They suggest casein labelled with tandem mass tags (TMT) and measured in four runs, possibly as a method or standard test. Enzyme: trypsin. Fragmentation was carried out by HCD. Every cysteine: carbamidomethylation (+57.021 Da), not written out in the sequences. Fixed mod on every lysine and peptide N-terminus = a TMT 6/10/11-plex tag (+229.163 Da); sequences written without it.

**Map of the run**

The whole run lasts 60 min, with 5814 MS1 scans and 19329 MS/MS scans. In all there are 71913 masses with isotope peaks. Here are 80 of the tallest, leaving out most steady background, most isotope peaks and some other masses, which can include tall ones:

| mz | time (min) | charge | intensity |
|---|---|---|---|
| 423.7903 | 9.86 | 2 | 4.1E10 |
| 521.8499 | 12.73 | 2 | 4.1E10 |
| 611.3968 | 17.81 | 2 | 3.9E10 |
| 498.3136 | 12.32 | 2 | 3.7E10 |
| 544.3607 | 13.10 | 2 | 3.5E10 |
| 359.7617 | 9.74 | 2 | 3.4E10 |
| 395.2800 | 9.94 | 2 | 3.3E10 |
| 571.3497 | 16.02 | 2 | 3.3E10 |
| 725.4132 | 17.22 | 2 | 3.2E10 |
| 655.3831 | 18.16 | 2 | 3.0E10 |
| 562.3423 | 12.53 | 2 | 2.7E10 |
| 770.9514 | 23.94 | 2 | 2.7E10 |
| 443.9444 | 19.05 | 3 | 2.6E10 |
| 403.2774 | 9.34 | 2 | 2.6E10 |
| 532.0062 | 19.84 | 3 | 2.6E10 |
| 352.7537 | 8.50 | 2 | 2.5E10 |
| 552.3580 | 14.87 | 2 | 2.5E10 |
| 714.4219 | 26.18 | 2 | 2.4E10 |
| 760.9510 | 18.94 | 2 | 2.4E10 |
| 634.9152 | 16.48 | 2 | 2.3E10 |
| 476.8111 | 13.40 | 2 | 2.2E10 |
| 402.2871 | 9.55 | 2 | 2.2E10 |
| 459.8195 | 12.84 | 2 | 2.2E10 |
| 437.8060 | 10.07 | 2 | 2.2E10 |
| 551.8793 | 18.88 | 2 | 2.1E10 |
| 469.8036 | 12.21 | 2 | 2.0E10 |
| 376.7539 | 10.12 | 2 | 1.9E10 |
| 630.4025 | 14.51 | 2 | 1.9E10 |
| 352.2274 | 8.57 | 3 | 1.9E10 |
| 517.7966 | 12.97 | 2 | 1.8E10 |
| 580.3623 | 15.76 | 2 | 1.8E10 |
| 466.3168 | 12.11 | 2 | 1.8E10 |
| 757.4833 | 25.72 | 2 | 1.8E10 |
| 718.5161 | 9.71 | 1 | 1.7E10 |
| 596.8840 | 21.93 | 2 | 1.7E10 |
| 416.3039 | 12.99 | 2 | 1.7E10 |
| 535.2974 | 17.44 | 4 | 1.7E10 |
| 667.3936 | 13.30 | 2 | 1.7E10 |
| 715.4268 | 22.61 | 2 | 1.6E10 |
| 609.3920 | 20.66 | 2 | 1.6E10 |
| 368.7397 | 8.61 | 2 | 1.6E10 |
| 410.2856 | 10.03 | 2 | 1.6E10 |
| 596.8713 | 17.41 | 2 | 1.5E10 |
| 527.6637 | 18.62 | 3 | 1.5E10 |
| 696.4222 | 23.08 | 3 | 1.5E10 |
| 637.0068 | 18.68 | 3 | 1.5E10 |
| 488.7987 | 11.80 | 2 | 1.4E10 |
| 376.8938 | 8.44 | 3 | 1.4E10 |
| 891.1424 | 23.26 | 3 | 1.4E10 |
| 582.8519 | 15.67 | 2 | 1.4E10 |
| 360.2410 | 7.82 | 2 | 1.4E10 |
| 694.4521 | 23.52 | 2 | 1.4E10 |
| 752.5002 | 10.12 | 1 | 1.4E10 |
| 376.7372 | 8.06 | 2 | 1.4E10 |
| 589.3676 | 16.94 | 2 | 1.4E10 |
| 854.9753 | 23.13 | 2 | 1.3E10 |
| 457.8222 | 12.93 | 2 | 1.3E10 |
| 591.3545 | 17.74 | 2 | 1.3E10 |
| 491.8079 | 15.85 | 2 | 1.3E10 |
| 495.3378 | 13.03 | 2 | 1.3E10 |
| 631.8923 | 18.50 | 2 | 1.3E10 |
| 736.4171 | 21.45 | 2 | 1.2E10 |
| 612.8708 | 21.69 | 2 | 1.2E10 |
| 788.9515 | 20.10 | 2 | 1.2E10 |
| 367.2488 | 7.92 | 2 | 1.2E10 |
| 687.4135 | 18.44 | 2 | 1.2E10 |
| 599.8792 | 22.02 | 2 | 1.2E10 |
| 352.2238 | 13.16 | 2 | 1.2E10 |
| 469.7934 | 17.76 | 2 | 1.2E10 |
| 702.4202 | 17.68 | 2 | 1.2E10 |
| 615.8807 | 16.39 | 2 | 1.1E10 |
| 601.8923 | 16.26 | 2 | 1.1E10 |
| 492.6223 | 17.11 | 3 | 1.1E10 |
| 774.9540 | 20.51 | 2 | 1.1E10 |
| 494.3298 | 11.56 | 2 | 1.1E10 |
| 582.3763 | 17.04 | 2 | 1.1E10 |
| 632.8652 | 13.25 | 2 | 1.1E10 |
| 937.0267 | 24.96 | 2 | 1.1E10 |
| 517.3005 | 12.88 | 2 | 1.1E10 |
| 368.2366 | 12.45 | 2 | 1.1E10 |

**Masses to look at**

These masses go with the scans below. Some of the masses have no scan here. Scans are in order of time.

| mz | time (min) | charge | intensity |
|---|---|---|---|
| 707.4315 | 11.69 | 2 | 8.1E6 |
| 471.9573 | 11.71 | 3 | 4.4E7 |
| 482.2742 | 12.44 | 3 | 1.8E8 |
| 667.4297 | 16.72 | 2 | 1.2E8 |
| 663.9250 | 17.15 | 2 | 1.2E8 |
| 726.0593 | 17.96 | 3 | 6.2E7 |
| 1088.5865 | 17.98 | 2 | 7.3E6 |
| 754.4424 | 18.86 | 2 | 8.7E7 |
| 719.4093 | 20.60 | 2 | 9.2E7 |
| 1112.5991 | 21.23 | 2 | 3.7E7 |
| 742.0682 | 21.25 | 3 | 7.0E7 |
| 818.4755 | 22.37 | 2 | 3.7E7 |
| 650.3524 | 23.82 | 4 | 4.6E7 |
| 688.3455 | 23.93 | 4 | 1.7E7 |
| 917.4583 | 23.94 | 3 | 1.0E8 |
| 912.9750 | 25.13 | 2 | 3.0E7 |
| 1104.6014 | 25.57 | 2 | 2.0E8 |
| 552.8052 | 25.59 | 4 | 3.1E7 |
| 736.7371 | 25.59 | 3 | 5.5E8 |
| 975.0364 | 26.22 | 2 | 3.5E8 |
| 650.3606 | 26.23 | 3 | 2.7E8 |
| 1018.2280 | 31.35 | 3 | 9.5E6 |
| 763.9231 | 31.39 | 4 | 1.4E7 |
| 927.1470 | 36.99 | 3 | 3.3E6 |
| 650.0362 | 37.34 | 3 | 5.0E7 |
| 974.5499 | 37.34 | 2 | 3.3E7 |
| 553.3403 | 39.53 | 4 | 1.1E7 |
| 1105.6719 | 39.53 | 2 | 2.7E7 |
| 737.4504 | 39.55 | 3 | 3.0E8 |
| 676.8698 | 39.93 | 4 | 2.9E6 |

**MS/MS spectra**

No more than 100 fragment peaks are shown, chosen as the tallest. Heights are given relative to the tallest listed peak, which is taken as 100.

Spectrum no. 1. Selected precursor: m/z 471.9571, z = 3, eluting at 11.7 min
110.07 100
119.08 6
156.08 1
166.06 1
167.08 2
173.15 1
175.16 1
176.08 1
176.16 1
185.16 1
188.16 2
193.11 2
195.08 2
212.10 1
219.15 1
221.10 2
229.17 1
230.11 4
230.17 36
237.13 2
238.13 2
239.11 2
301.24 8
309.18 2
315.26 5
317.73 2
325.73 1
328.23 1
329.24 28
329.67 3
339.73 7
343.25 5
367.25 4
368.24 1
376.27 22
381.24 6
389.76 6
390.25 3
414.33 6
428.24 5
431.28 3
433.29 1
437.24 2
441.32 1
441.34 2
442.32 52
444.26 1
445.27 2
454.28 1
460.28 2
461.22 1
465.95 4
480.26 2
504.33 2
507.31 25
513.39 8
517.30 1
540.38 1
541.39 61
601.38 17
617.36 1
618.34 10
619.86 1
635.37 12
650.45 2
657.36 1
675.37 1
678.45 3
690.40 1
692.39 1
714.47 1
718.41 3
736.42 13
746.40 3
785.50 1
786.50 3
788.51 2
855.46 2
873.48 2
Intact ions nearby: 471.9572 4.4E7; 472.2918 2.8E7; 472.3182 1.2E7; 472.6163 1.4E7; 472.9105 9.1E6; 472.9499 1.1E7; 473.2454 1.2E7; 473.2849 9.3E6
Matched peaks:
mz,ion
376.27,y1 +K
507.31,y2 +M
635.37,y3 +Q
736.42,y4 +T
873.48,y5 +H
437.24,y5²⁺
329.24,b1 +V
442.32,b2 +I
541.39,b3 +V
678.45,b4 +H
339.73,b4²⁺
390.25,b5²⁺ +T
454.28,b6²⁺ +Q
617.36,y3-H2O
618.34,y3-NH3
718.41,y4-H2O
855.46,y5-H2O
428.24,y5-H2O²⁺
381.24,b5-H2O²⁺
445.27,b6-H2O²⁺
301.24,a1
414.33,a2
513.39,a3
650.45,a4
465.95,precursor-H2O³⁺
212.10,internal TQ-H2O
221.10,internal HT-H2O
230.11,internal TQ
237.13,internal VH
239.11,internal HT
110.07,imm H
230.17,tag ion
Call: VIVHTQMK (confidence 0.99)

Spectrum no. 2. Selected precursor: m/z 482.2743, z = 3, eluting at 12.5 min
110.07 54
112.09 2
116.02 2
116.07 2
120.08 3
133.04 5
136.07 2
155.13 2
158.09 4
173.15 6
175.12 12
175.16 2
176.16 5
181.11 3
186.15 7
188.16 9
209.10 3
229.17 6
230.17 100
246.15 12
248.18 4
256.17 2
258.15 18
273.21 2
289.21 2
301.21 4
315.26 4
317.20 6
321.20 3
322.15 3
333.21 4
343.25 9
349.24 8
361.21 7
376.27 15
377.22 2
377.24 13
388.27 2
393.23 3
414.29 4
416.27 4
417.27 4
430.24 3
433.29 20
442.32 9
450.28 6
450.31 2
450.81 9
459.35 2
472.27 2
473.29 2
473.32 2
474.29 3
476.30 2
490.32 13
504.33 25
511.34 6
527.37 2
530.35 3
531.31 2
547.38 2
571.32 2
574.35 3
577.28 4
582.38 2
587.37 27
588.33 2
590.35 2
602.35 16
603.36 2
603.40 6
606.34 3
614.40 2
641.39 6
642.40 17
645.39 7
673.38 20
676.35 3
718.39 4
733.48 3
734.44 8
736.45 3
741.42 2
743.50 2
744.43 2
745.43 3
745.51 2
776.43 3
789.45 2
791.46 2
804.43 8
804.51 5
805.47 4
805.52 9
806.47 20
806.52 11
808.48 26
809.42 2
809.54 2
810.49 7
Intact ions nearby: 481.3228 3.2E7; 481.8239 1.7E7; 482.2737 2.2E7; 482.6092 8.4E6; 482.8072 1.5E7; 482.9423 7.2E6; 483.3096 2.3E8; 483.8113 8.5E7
Matched peaks:
mz,ion
376.27,y1 +K
433.29,y2 +G
504.33,y3 +A
641.39,y4 +H
321.20,y4²⁺
343.25,b1 +I
442.32,b2 +V
602.35,b3 +C
673.38,b4 +A
804.43,b5 +M
416.27,y2-NH3
315.26,a1
574.35,a3
645.39,a4
776.43,a5
110.07,imm H
133.04,imm C(cam)
230.17,tag ion
Call: IVCAMHAGK (confidence 0.99)

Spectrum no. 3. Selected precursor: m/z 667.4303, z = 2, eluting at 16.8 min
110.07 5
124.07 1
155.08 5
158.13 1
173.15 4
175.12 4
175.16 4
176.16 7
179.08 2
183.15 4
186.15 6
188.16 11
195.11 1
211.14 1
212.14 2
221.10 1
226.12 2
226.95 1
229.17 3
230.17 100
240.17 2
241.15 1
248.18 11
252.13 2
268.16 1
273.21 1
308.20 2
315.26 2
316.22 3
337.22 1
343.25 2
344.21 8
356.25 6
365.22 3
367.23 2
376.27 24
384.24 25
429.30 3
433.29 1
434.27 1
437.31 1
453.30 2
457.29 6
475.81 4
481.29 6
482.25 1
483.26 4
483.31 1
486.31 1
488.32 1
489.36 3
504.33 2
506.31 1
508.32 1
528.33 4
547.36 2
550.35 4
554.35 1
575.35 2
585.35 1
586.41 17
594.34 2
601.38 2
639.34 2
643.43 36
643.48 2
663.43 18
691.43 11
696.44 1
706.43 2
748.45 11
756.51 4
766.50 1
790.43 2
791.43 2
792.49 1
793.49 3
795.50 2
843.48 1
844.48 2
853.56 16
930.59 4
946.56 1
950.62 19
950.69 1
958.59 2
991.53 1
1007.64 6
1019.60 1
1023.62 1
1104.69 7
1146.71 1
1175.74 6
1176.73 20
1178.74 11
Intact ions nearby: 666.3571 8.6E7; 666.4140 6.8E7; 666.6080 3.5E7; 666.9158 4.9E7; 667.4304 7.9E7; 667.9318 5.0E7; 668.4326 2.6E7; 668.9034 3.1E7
Matched peaks:
mz,ion
376.27,y1 +K
489.36,y2 +I
586.41,y3 +P
643.43,y4 +G
756.51,y5 +I
853.56,y6 +P
950.62,y7 +P
475.81,y7²⁺
1007.64,y8 +G
384.24,b2 +PG
481.29,b3 +P
691.43,b5 +PI
748.45,b6 +G
958.59,b8 +PI
356.25,a2
453.30,a3
663.43,a5
930.59,a8
252.13,internal GPP
268.16,internal PIG
308.20,internal PPI
365.22,internal GPPI
575.35,internal PPIGPI
230.17,tag ion
Call: PGPPIGPIK (confidence 0.99)

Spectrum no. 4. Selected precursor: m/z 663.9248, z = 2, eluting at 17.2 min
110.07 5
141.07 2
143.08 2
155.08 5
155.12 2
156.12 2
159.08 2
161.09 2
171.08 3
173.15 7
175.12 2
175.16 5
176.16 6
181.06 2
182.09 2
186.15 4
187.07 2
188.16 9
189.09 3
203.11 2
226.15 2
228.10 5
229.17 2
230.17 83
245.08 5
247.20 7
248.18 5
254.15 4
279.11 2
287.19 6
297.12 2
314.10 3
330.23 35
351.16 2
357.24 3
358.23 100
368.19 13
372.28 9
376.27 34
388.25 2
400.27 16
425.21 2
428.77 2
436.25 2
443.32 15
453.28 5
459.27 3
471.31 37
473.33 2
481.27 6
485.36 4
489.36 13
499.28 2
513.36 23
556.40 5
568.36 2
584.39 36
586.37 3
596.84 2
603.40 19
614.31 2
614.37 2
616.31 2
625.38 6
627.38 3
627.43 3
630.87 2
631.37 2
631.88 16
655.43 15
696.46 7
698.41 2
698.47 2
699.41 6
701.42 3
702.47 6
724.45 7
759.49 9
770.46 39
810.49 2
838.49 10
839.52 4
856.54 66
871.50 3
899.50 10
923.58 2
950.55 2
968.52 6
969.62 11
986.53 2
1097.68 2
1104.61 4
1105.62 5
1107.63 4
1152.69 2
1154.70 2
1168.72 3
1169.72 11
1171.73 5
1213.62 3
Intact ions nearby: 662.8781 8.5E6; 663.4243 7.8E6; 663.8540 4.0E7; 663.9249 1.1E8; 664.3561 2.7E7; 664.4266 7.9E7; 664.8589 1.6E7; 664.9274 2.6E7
Matched peaks:
mz,ion
376.27,y1 +K
489.36,y2 +I
603.40,y3 +N
702.47,y4 +V
759.49,y5 +G
856.54,y6 +P
428.77,y6²⁺
969.62,y7 +L
358.23,b1 +Q
471.31,b2 +L
568.36,b3 +P
625.38,b4 +G
724.45,b5 +V
838.49,b6 +N
586.37,y3-NH3
839.52,y6-NH3
330.23,a1
443.32,a2
696.46,a5
810.49,a6
155.08,internal PG
254.15,internal PGV
368.19,internal PGVN
481.27,internal PGVNI
230.17,tag ion
Call: QLPGVNIK (confidence 0.99)

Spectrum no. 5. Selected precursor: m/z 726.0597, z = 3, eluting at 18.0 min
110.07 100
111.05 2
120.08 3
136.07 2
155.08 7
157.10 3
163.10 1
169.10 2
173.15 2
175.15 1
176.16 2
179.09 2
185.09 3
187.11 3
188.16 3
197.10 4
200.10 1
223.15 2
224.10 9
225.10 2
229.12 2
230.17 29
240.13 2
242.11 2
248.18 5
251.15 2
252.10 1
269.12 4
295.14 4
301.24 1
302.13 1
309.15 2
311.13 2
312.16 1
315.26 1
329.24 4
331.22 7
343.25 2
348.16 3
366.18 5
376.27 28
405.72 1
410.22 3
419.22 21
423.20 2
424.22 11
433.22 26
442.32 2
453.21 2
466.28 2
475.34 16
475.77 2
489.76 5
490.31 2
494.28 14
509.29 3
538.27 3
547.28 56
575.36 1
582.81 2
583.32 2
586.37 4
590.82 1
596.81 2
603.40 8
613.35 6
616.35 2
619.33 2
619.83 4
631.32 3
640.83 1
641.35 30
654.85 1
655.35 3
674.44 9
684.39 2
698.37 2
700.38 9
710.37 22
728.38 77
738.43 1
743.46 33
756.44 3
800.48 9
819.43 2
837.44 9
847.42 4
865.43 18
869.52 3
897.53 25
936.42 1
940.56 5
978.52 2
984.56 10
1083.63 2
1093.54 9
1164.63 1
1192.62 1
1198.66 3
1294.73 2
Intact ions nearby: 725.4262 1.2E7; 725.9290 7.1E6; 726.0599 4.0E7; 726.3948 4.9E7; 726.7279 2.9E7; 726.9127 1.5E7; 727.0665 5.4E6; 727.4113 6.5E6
Matched peaks:
mz,ion
376.27,y1 +K
475.34,y2 +V
603.40,y3 +Q
674.44,y4 +A
743.46,y5 +S[Dehydrated]
800.48,y6 +G
897.53,y7 +P
984.56,y8 +S
1083.63,y9 +V
1198.66,y10 +D
331.22,b1 +T
494.28,b2 +Y
641.35,b3 +F
728.38,b4 +S
865.43,b5 +H
433.22,b5²⁺
978.52,b6 +I
489.76,b6²⁺
1093.54,b7 +D
547.28,b7²⁺
1192.62,b8 +V
596.81,b8²⁺
586.37,y3-NH3
590.82,y10-H2O²⁺
710.37,b4-H2O
847.42,b5-H2O
424.22,b5-H2O²⁺
538.27,b7-H2O²⁺
631.32,b9-H2O²⁺
466.28,a2
613.35,a3
700.38,a4
837.44,a5
1164.63,a8
155.08,internal PG
157.10,internal SP-CO
169.10,internal VS-H2O
185.09,internal SP
187.11,internal VS
197.10,internal SH-CO
200.10,internal AQ
223.15,internal HI-CO
224.10,internal PGS[Dehydrated]
225.10,internal SH
229.12,internal ID
242.11,internal SPG
251.15,internal HI
269.12,internal S[Dehydrated]AQ
295.14,internal PGS[Dehydrated]A
302.13,internal DVS
311.13,internal SPGS[Dehydrated]
366.18,internal HID
423.20,internal PGS[Dehydrated]AQ
453.21,internal SHID
110.07,imm H
120.08,imm F
136.07,imm Y
230.17,tag ion
Call: TYFSHIDVSPGS[Dehydrated]AQVK (confidence 0.90)

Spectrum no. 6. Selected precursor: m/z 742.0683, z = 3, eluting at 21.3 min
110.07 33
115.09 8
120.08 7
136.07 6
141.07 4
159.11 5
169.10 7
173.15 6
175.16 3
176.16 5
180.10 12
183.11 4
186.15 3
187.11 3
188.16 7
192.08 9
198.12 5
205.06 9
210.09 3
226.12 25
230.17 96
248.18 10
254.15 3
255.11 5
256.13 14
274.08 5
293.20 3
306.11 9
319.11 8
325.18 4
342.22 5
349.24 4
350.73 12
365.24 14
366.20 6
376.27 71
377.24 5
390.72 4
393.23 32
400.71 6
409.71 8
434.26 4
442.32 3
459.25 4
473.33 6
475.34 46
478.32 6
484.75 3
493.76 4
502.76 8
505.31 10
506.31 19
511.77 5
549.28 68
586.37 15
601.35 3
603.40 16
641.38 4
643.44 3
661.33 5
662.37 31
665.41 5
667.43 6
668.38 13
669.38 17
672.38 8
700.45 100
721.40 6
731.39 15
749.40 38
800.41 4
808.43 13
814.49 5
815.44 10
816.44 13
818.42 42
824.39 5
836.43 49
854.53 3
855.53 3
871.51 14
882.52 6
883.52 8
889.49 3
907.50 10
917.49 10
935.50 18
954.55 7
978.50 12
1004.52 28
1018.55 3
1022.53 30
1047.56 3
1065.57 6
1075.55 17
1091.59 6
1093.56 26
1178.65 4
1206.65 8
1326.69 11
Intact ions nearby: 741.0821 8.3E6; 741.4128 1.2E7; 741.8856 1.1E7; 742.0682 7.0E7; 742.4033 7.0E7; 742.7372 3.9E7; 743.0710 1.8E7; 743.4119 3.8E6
Matched peaks:
mz,ion
376.27,y1 +K
475.34,y2 +V
603.40,y3 +Q
700.45,y4 +P
350.73,y4²⁺
814.49,y5 +N
871.51,y6 +G
1018.55,y7 +M[Oxidation]
377.24,b1 +F
434.26,b2 +G
549.28,b3 +D
662.37,b4 +L
749.40,b5 +S
836.43,b6 +S
935.50,b7 +V
1022.53,b8 +S
1093.56,b9 +A
1206.65,b10 +I
586.37,y3-NH3
342.22,y4-NH3²⁺
954.55,y7-CH4SO
731.39,b5-H2O
818.42,b6-H2O
917.49,b7-H2O
1004.52,b8-H2O
1075.55,b9-H2O
349.24,a1
721.40,a5
808.43,a6
907.50,a7
1065.57,a9
1178.65,a10
159.11,internal SV-CO
169.10,internal SV-H2O
187.11,internal SV
198.12,internal PQ-CO
205.06,internal M[Oxidation]G
226.12,internal PQ
319.11,internal M[Oxidation]GN
325.18,internal PQV
120.08,imm F
230.17,tag ion
Call: FGDLSSVSAIM[Oxidation]GNPQVK (confidence 0.99)

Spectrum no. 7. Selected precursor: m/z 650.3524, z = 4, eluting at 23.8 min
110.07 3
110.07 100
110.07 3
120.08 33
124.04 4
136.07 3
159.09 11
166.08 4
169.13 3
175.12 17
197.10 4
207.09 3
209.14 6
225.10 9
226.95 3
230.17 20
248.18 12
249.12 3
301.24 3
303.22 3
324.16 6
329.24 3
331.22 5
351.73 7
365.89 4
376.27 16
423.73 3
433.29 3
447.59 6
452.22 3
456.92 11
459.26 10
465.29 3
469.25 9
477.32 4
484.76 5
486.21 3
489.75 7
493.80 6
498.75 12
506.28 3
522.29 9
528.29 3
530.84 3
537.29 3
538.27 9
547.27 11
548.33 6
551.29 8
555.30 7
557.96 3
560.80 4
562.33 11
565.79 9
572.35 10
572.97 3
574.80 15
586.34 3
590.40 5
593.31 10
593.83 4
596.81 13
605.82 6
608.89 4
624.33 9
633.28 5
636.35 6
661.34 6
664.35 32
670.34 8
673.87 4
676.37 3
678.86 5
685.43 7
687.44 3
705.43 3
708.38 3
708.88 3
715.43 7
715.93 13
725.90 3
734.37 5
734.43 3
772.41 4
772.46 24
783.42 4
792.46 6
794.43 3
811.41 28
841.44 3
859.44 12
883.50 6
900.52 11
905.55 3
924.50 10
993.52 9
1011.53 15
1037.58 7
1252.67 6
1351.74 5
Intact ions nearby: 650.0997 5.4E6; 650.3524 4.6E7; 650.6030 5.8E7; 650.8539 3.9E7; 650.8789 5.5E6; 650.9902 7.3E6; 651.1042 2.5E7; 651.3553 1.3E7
Matched peaks:
mz,ion
175.12,y1 +R
459.26,y4 +GNI
572.35,y5 +L
685.43,y6 +L
772.46,y7 +S
900.52,y8 +Q
1037.58,y9 +H
1252.67,y11 +SQ
1351.74,y12 +V
676.37,y12²⁺
725.90,y13²⁺ +V
794.43,y14²⁺ +H
506.28,b2 +FE
593.31,b3 +S
664.35,b4 +A
811.41,b5 +F
924.50,b6 +L
1011.53,b7 +S
574.80,b8²⁺ +H
624.33,b9²⁺ +V
673.87,b10²⁺ +V
883.50,y8-NH3
993.52,b7-H2O
565.79,b8-H2O²⁺
708.38,b11-H2O²⁺
772.41,b12-H2O²⁺
636.35,a4
783.42,a5
197.10,internal SH-CO
207.09,internal SH-H2O
225.10,internal SH
324.16,internal SHV
452.22,internal VSQH
110.07,imm H
120.08,imm F
230.17,tag ion
708.88,b11-H2O²⁺+i
Call: FESAFLSHVVSQHQSLLGNIR (confidence 0.99)

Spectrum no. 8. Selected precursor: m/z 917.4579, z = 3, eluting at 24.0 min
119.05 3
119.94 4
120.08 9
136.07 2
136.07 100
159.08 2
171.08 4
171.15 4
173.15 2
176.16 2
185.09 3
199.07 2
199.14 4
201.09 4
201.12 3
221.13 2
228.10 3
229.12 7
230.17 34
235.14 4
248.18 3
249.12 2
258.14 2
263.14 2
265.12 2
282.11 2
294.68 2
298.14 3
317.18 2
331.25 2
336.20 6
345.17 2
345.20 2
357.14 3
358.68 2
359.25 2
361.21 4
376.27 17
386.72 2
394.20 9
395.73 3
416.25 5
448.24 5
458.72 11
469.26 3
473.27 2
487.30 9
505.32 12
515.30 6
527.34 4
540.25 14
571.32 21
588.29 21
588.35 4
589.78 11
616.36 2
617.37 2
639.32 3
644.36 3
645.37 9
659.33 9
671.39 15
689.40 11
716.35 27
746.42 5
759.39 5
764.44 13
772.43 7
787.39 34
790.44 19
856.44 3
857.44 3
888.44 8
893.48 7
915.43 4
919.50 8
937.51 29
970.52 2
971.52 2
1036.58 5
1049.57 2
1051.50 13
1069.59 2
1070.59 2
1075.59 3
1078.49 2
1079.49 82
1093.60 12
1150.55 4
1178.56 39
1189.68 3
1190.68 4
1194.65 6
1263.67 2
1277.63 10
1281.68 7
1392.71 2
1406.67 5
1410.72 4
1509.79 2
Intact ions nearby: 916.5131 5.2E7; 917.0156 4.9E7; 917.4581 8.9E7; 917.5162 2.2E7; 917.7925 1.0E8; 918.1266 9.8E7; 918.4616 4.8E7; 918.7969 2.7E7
Matched peaks:
mz,ion
376.27,y1 +K
790.44,y5
395.73,y5²⁺
473.27,b2 +EN
588.29,b3 +D
716.35,b4 +Q
787.39,b5 +A
888.44,b6 +T
1051.50,b7 +Y
359.25,y1-NH3
772.43,y5-H2O
386.72,y5-H2O²⁺
759.39,a5
120.08,imm F
136.07,imm Y
Call: ENDQATYFSSVFLQTPEGMK (confidence 0.90)

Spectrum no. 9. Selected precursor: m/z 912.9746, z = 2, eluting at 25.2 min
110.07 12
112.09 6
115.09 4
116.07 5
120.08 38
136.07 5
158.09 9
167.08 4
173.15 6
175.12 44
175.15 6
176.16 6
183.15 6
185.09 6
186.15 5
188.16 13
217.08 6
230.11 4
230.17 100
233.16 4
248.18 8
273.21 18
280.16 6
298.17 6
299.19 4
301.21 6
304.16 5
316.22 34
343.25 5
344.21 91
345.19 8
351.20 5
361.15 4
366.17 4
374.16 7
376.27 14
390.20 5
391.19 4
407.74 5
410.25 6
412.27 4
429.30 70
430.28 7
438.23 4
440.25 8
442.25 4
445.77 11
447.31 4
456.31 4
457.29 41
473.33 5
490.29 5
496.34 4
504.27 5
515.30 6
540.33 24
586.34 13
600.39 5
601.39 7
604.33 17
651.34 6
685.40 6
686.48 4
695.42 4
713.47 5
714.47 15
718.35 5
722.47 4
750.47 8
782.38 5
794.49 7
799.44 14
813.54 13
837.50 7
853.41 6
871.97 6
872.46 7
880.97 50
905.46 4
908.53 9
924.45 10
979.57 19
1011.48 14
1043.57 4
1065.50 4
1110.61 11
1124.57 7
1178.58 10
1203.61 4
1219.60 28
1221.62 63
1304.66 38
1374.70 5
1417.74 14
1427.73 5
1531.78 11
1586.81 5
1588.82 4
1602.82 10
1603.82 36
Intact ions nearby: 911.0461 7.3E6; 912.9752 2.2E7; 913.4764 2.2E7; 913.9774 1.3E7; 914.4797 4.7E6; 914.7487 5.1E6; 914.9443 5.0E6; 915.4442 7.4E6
Matched peaks:
mz,ion
175.12,y1 +R
304.16,y2 +E
391.19,y3 +S
504.27,y4 +L
651.34,y5 +F
782.38,y6 +M
853.41,y7 +A
924.45,y8 +A
1011.48,y9 +S
1124.57,y10 +L
1221.62,y11 +P
344.21,b1 +N
457.29,b2 +I
604.33,b3 +M[Oxidation]
1043.57,b8
158.09,y1-NH3
374.16,y3-NH3
1203.61,y11-H2O
540.33,b3-CH4SO
750.47,b5-CH4SO
837.50,b6-CH4SO
908.53,b7-CH4SO
979.57,b8-CH4SO
1110.61,b9-CH4SO
1304.66,b10-NH3
1417.74,b11-NH3
316.22,a1
429.30,a2
880.97,precursor-CH4SO²⁺
217.08,internal SE
230.11,internal SAA
280.16,internal PLS-H2O
298.17,internal PLS
361.15,internal SAAM
440.25,internal PLSAA
112.09,imm R-NH3
120.08,imm F
230.17,tag ion
Call: NIM[Oxidation]PLSAAMFLSER (confidence 0.99)

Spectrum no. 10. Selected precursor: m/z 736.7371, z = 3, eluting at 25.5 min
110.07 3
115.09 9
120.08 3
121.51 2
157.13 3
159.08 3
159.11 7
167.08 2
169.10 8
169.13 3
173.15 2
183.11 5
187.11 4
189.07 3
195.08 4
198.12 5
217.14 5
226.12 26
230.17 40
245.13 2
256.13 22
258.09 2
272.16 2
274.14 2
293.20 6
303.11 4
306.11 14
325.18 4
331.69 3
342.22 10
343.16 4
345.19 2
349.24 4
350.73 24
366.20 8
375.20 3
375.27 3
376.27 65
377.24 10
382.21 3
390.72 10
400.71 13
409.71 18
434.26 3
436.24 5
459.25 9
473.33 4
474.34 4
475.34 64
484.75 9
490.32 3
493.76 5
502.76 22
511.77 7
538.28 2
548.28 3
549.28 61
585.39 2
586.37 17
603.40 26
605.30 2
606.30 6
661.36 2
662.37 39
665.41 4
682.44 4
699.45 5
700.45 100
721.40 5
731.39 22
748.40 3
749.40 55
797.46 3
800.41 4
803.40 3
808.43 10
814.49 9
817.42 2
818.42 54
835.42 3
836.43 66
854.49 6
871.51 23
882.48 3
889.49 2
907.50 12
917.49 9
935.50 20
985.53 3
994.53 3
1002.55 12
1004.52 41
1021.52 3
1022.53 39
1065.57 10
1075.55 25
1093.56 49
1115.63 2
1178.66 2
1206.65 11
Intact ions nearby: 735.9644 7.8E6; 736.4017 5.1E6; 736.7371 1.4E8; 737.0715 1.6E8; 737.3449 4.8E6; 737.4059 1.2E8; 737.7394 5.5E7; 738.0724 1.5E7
Against scan 6, the neutral mass is about 15.99 Da lighter. Recurring here: scan 6's b10, y1, y2, y3, y4, y4²⁺, y5 and y6. Moved by the same mass: that scan's y7 to 1002.55.
Matched peaks:
mz,ion
376.27,y1 +K
475.34,y2 +V
603.40,y3 +Q
700.45,y4 +P
350.73,y4²⁺
814.49,y5 +N
871.51,y6 +G
1002.55,y7 +M
1115.63,y8 +I
377.24,b1 +F
434.26,b2 +G
549.28,b3 +D
662.37,b4 +L
749.40,b5 +S
836.43,b6 +S
935.50,b7 +V
1022.53,b8 +S
1093.56,b9 +A
1206.65,b10 +I
585.39,y3-H2O
586.37,y3-NH3
682.44,y4-H2O
342.22,y4-NH3²⁺
797.46,y5-NH3
854.49,y6-NH3
985.53,y7-NH3
721.40,y12-H2O²⁺
731.39,b5-H2O
818.42,b6-H2O
917.49,b7-H2O
1004.52,b8-H2O
1075.55,b9-H2O
349.24,a1
808.43,a6
907.50,a7
994.53,a8
1065.57,a9
1178.66,a10
159.08,internal SA
159.11,internal SV-CO
169.10,internal SV-H2O
187.11,internal SV
189.07,internal MG
198.12,internal PQ-CO
217.14,internal IM-CO
226.12,internal PQ
245.13,internal IM
256.13,internal SSV-H2O
272.16,internal SAI
274.14,internal SSV
303.11,internal MGN
325.18,internal PQV
120.08,imm F
230.17,tag ion
Call: FGDLSSVSAIMGNPQVK (confidence 0.99)

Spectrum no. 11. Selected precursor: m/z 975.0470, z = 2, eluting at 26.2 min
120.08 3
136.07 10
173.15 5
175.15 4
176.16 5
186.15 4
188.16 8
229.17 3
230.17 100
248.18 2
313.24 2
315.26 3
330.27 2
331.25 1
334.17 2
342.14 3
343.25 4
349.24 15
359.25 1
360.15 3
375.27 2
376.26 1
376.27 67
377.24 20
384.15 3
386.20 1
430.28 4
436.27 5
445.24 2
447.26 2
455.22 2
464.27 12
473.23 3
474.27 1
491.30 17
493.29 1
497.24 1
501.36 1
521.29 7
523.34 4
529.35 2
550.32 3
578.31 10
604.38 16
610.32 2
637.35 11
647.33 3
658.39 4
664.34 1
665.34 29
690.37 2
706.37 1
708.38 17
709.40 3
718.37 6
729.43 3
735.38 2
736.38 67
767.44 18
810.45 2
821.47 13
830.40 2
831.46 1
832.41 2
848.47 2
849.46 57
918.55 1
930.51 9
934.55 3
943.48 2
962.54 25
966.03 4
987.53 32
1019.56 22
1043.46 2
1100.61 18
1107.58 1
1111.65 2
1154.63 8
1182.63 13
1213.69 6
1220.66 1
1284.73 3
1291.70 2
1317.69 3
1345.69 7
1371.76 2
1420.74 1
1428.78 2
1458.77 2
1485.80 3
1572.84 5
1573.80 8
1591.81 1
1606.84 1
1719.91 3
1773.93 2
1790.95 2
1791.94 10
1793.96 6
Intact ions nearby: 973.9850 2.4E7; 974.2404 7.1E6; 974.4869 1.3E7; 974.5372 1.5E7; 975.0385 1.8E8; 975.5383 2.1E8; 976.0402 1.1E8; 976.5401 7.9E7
Matched peaks:
mz,ion
376.27,y1 +K
491.30,y2 +D
604.38,y3 +L
767.44,y4 +Y
930.51,y5 +Y
987.53,y6 +G
1100.61,y7 +I
1213.69,y8 +I
1284.73,y9 +A
1371.76,y10 +S
1428.78,y11 +G
1485.80,y12 +G
1572.84,y13 +S
377.24,b1 +F
464.27,b2 +S
521.29,b3 +G
578.31,b4 +G
665.34,b5 +S
736.38,b6 +A
849.46,b7 +I
962.54,b8 +I
1019.56,b9 +G
1182.63,b10 +Y
1345.69,b11 +Y
1458.77,b12 +L
1573.80,b13 +D
359.25,y1-NH3
474.27,y2-NH3
647.33,b5-H2O
718.37,b6-H2O
349.24,a1
436.27,a2
493.29,a3
550.32,a4
637.35,a5
708.38,a6
821.47,a7
934.55,a8
1154.63,a10
1317.69,a11
966.03,precursor-H2O²⁺
334.17,internal IGY
384.15,internal GYY
447.26,internal IIGY
497.24,internal IGYY
120.08,imm F
136.07,imm Y
230.17,tag ion
Call: FSGGSAIIGYYLDK (confidence 0.90)

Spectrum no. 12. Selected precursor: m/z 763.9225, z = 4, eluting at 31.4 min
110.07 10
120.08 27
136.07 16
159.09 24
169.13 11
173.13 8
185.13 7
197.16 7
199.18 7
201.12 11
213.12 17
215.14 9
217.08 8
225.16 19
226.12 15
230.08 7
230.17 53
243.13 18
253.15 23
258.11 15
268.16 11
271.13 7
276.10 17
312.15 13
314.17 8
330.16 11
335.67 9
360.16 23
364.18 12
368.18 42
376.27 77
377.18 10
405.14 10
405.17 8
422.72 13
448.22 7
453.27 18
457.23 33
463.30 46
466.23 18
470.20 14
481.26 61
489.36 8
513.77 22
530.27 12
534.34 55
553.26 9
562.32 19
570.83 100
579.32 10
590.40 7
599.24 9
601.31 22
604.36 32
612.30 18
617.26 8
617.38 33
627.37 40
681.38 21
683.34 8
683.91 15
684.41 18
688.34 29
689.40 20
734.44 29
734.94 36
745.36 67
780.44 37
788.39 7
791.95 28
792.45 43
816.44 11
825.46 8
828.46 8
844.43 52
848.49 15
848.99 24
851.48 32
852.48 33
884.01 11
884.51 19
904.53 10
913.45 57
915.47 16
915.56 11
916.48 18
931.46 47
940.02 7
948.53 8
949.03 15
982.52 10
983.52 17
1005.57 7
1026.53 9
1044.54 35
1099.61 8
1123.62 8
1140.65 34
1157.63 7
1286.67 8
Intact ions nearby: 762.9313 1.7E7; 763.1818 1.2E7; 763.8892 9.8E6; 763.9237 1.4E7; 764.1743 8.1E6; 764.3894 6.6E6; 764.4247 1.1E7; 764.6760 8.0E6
Matched peaks:
mz,ion
376.27,y1 +K
689.40,y4 +PTD
1140.65,y8
570.83,y8²⁺
627.37,y9²⁺ +L
683.91,y10²⁺ +I
734.44,y11²⁺ +T
791.95,y12²⁺ +D
848.49,y13²⁺ +L
884.01,y14²⁺ +A
948.53,y15²⁺ +E
530.27,b3 +EGN
601.31,b4 +A
688.34,b5 +S
745.36,b6 +G
844.43,b7 +V
931.46,b8 +S
1044.54,b9 +L
1157.63,b10 +L
1286.67,b11 +E
1123.62,y8-NH3
562.32,y8-NH3²⁺
940.02,y15-NH3²⁺
913.45,b8-H2O
1026.53,b9-H2O
816.44,a7
312.15,internal LDT-H2O
314.17,internal LEA
330.16,internal LDT
230.17,tag ion
684.41,y10²⁺+i
734.94,y11²⁺+i
792.45,y12²⁺+i
848.99,y13²⁺+i
884.51,y14²⁺+i
949.03,y15²⁺+i
Call: EGNASGVSLLEALDTILPPTRPTDK (confidence 0.99)

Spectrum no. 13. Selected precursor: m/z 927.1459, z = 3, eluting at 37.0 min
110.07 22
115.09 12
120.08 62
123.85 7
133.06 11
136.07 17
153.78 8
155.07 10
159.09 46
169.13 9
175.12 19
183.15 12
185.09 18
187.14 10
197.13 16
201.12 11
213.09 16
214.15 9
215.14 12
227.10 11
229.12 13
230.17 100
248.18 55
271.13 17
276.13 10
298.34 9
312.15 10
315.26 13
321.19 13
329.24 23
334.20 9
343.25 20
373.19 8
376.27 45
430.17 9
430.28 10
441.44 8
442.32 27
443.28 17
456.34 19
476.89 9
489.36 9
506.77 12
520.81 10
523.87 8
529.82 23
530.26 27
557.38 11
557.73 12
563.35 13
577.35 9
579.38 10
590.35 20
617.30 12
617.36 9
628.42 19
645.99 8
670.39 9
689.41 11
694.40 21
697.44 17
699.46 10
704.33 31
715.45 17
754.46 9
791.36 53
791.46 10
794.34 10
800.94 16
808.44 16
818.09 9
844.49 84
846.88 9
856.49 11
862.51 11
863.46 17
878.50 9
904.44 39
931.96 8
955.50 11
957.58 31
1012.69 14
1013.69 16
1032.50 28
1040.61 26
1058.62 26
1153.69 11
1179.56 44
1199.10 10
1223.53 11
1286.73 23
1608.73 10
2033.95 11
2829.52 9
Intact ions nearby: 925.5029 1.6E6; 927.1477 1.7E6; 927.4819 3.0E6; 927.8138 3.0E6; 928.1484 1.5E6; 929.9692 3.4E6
Matched peaks:
mz,ion
175.12,y1 +R
530.26,y5
617.30,y6 +S
704.33,y7 +S
791.36,y8 +S
904.44,y9 +L
1032.50,y10 +Q
1179.56,y11 +F
1608.73,y14 +DQW
343.25,b1 +L
456.34,b2 +L
557.38,b3 +T
628.42,b4 +A
715.45,b5 +S
844.49,b6 +E
957.58,b7 +L
1058.62,b8 +T
1286.73,b10 +LD
697.44,b5-H2O
1040.61,b8-H2O
1153.69,b9-H2O
315.26,a1
187.14,internal LT-CO
197.13,internal LT-H2O
201.12,internal LS
215.14,internal LT
229.12,internal LD
276.13,internal FQ
430.17,internal DQW
120.08,imm F
159.09,imm W
230.17,tag ion
Call: LLTASELTLDQWFQLSSSGPNSR (confidence 0.99)

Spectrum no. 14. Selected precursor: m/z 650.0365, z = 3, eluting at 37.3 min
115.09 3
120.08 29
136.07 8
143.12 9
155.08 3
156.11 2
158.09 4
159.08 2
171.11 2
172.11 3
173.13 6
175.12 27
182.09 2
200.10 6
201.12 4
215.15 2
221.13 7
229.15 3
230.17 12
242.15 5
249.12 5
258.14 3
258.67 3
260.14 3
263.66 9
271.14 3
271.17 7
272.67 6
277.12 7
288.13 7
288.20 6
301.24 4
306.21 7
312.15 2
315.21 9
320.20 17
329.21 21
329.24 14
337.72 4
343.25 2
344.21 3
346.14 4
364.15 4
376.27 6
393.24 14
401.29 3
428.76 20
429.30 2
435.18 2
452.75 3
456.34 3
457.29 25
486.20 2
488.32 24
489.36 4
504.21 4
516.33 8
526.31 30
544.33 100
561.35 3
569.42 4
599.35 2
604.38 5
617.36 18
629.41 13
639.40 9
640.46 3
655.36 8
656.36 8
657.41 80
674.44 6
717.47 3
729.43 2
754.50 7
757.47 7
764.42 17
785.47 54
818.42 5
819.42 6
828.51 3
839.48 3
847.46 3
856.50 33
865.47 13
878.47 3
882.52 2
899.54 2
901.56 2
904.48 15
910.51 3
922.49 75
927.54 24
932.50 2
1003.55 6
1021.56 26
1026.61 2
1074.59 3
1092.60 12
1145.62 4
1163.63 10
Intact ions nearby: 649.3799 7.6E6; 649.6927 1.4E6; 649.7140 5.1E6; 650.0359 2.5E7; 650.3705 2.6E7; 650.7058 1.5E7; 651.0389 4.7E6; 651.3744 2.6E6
Matched peaks:
mz,ion
175.12,y1 +R
288.20,y2 +L
401.29,y3 +I
488.32,y4 +S
617.36,y5 +E
764.42,y6 +F
865.47,y7 +T
922.49,y8 +G
1021.56,y9 +V
1092.60,y10 +A
1163.63,y11 +A
329.24,b1 +V
457.29,b2 +Q
544.33,b3 +S
657.41,b4 +L
785.47,b5 +Q
856.50,b6 +A
927.54,b7 +A
1026.61,b8 +V
158.09,y1-NH3
271.17,y2-NH3
599.35,y5-H2O
847.46,y7-H2O
904.48,y8-H2O
452.75,y8-H2O²⁺
1003.55,y9-H2O
1074.59,y10-H2O
1145.62,y11-H2O
526.31,b3-H2O
639.40,b4-H2O
839.48,b6-NH3
910.51,b7-NH3
301.24,a1
429.30,a2
516.33,a3
629.41,a4
757.47,a5
828.51,a6
899.54,a7
143.12,internal AV-CO
159.08,internal GT
171.11,internal AV
172.11,internal QA-CO
173.13,internal SL-CO
200.10,internal QA
201.12,internal SL
221.13,internal TF-CO
242.15,internal LQ
249.12,internal TF
258.14,internal VGT
271.14,internal QAA
277.12,internal FE
346.14,internal FES-H2O
364.15,internal FES
435.18,internal GTFE
120.08,imm F
230.17,tag ion
Call: VQSLQAAVGTFESILR (confidence 0.99)
Probable co-eluting peptide: NPVDYIQGLLDLK [z=3] - y1 376.27, y2 489.36, y3 604.38, b4 655.36, y4 717.47, b5 818.42

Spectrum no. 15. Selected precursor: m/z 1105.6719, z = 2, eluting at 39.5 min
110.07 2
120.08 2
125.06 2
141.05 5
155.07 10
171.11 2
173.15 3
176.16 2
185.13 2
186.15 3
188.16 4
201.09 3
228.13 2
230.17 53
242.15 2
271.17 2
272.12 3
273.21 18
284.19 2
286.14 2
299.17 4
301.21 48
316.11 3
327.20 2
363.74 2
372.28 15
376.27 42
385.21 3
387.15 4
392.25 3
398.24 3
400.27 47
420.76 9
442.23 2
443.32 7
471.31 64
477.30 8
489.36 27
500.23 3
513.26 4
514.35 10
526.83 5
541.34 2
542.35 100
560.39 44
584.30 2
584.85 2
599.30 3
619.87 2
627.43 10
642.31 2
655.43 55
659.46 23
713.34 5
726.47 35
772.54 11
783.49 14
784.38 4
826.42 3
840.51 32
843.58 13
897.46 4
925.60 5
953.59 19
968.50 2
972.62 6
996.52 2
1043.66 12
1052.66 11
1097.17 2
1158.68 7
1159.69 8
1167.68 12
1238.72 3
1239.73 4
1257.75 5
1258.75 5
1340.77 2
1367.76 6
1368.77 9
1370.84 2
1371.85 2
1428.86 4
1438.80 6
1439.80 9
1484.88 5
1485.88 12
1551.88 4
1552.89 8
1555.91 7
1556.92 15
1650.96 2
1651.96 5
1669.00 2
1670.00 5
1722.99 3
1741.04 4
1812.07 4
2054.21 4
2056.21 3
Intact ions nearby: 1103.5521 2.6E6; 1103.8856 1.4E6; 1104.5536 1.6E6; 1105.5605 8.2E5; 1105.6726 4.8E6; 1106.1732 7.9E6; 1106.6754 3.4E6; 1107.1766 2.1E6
Matched peaks:
mz,ion
376.27,y1 +K
489.36,y2 +L
560.39,y3 +A
659.46,y4 +V
772.54,y5 +L
843.58,y6 +A
972.62,y7 +E
1043.66,y8 +A
1158.68,y9 +D
1257.75,y10 +V
1370.84,y11 +L
1484.88,y13 +GG
1555.91,y14 +A
1669.00,y15 +I
301.21,b1 +A
400.27,b2 +V
471.31,b3 +A
542.35,b4 +A
655.43,b5 +I
726.47,b6 +A
783.49,b7 +G
840.51,b8 +G
953.59,b9 +L
1052.66,b10 +V
1167.68,b11 +D
1238.72,b12 +A
1367.76,b13 +E
1438.80,b14 +A
1551.88,b15 +L
1650.96,b16 +V
1651.96,y15-NH3
1722.99,y16-NH3
273.21,a1
372.28,a2
443.32,a3
514.35,a4
627.43,a5
925.60,a9
1097.17,precursor-NH3²⁺
171.11,internal VA
185.13,internal AI
201.09,internal AE
228.13,internal GGL
242.15,internal VAA
272.12,internal AEA
284.19,internal ALV
286.14,internal VDA
299.17,internal IAGG
316.11,internal DAE
327.20,internal AAIA
385.21,internal GLVD
387.15,internal DAEA
230.17,tag ion
1159.69,y9+i
1239.73,b12+i
1258.75,y10+i
1368.77,b13+i
1371.85,y11+i
1439.80,b14+i
Call: AVAAIAGGLVDAEALVALK (confidence 0.99)

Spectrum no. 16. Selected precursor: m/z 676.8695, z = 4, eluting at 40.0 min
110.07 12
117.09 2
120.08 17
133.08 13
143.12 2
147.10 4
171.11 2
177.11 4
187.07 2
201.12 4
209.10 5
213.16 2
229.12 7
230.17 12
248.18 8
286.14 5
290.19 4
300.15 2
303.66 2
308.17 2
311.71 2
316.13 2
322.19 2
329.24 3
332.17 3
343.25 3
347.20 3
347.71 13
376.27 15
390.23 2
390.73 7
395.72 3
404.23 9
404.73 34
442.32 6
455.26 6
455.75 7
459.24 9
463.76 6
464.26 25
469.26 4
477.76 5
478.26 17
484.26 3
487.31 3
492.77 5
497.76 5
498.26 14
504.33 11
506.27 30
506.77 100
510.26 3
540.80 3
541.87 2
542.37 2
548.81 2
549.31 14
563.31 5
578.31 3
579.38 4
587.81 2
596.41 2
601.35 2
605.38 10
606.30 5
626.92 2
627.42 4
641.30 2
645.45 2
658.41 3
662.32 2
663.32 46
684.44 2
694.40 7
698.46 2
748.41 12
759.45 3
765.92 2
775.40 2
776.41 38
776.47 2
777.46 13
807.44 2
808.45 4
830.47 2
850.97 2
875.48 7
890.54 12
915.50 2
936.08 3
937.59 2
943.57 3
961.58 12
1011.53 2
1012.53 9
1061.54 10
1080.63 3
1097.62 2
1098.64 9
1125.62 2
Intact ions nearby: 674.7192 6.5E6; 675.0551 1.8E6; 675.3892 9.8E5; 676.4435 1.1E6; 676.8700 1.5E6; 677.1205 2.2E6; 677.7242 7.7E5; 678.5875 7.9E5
Matched peaks:
mz,ion
376.27,y1 +K
504.33,y2 +Q
605.38,y3 +T
777.46,y5 +TA
890.54,y6 +I
961.58,y7 +A
1098.64,y8 +H
765.92,y12²⁺
850.97,y14²⁺ +GL
915.50,y15²⁺ +E
459.24,b2 +DN
606.30,b3 +F
663.32,b4 +G
776.41,b5 +I
875.48,b6 +V
1061.54,b8 +EG
487.31,y2-NH3
658.41,y4-H2O
759.45,y5-H2O
943.57,y7-H2O
1080.63,y8-H2O
578.31,a3
748.41,a5
286.14,internal VEG
300.15,internal EGL
308.17,internal VHA
322.19,internal HAI
110.07,imm H
120.08,imm F
230.17,tag ion
Call: DNFGIVEGLMTTVHAITATQK (confidence 0.99)

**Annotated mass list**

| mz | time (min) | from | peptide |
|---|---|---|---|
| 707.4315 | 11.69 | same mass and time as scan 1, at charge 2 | VIVHTQMK |
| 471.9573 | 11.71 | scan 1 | VIVHTQMK |
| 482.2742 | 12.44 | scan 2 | IVCAMHAGK |
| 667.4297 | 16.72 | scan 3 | PGPPIGPIK |
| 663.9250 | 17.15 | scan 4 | QLPGVNIK |
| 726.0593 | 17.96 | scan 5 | TYFSHIDVSPGS[Dehydrated]AQVK |
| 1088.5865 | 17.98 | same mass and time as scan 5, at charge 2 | TYFSHIDVSPGS[Dehydrated]AQVK |
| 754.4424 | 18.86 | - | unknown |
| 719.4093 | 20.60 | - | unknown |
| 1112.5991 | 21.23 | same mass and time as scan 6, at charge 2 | FGDLSSVSAIM[Oxidation]GNPQVK |
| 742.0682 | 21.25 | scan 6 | FGDLSSVSAIM[Oxidation]GNPQVK |
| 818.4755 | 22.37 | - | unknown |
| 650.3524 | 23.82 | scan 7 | FESAFLSHVVSQHQSLLGNIR |
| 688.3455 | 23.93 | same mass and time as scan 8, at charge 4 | ENDQATYFSSVFLQTPEGMK |
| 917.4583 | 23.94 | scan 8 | ENDQATYFSSVFLQTPEGMK |
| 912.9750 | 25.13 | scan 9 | NIM[Oxidation]PLSAAMFLSER |
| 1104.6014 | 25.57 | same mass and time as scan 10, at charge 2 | FGDLSSVSAIMGNPQVK |
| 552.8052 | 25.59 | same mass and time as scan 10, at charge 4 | FGDLSSVSAIMGNPQVK |
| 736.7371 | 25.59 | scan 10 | FGDLSSVSAIMGNPQVK |
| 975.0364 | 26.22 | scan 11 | FSGGSAIIGYYLDK |
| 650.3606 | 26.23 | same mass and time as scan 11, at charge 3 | FSGGSAIIGYYLDK |
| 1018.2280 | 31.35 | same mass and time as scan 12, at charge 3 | EGNASGVSLLEALDTILPPTRPTDK |
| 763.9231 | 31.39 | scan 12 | EGNASGVSLLEALDTILPPTRPTDK |
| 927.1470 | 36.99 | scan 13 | LLTASELTLDQWFQLSSSGPNSR |
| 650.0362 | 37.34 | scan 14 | VQSLQAAVGTFESILR |
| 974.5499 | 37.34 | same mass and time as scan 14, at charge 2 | VQSLQAAVGTFESILR |
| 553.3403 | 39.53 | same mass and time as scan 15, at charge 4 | AVAAIAGGLVDAEALVALK |
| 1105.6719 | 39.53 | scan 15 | AVAAIAGGLVDAEALVALK |
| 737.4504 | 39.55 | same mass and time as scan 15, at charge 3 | AVAAIAGGLVDAEALVALK |
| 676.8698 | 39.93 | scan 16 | DNFGIVEGLMTTVHAITATQK |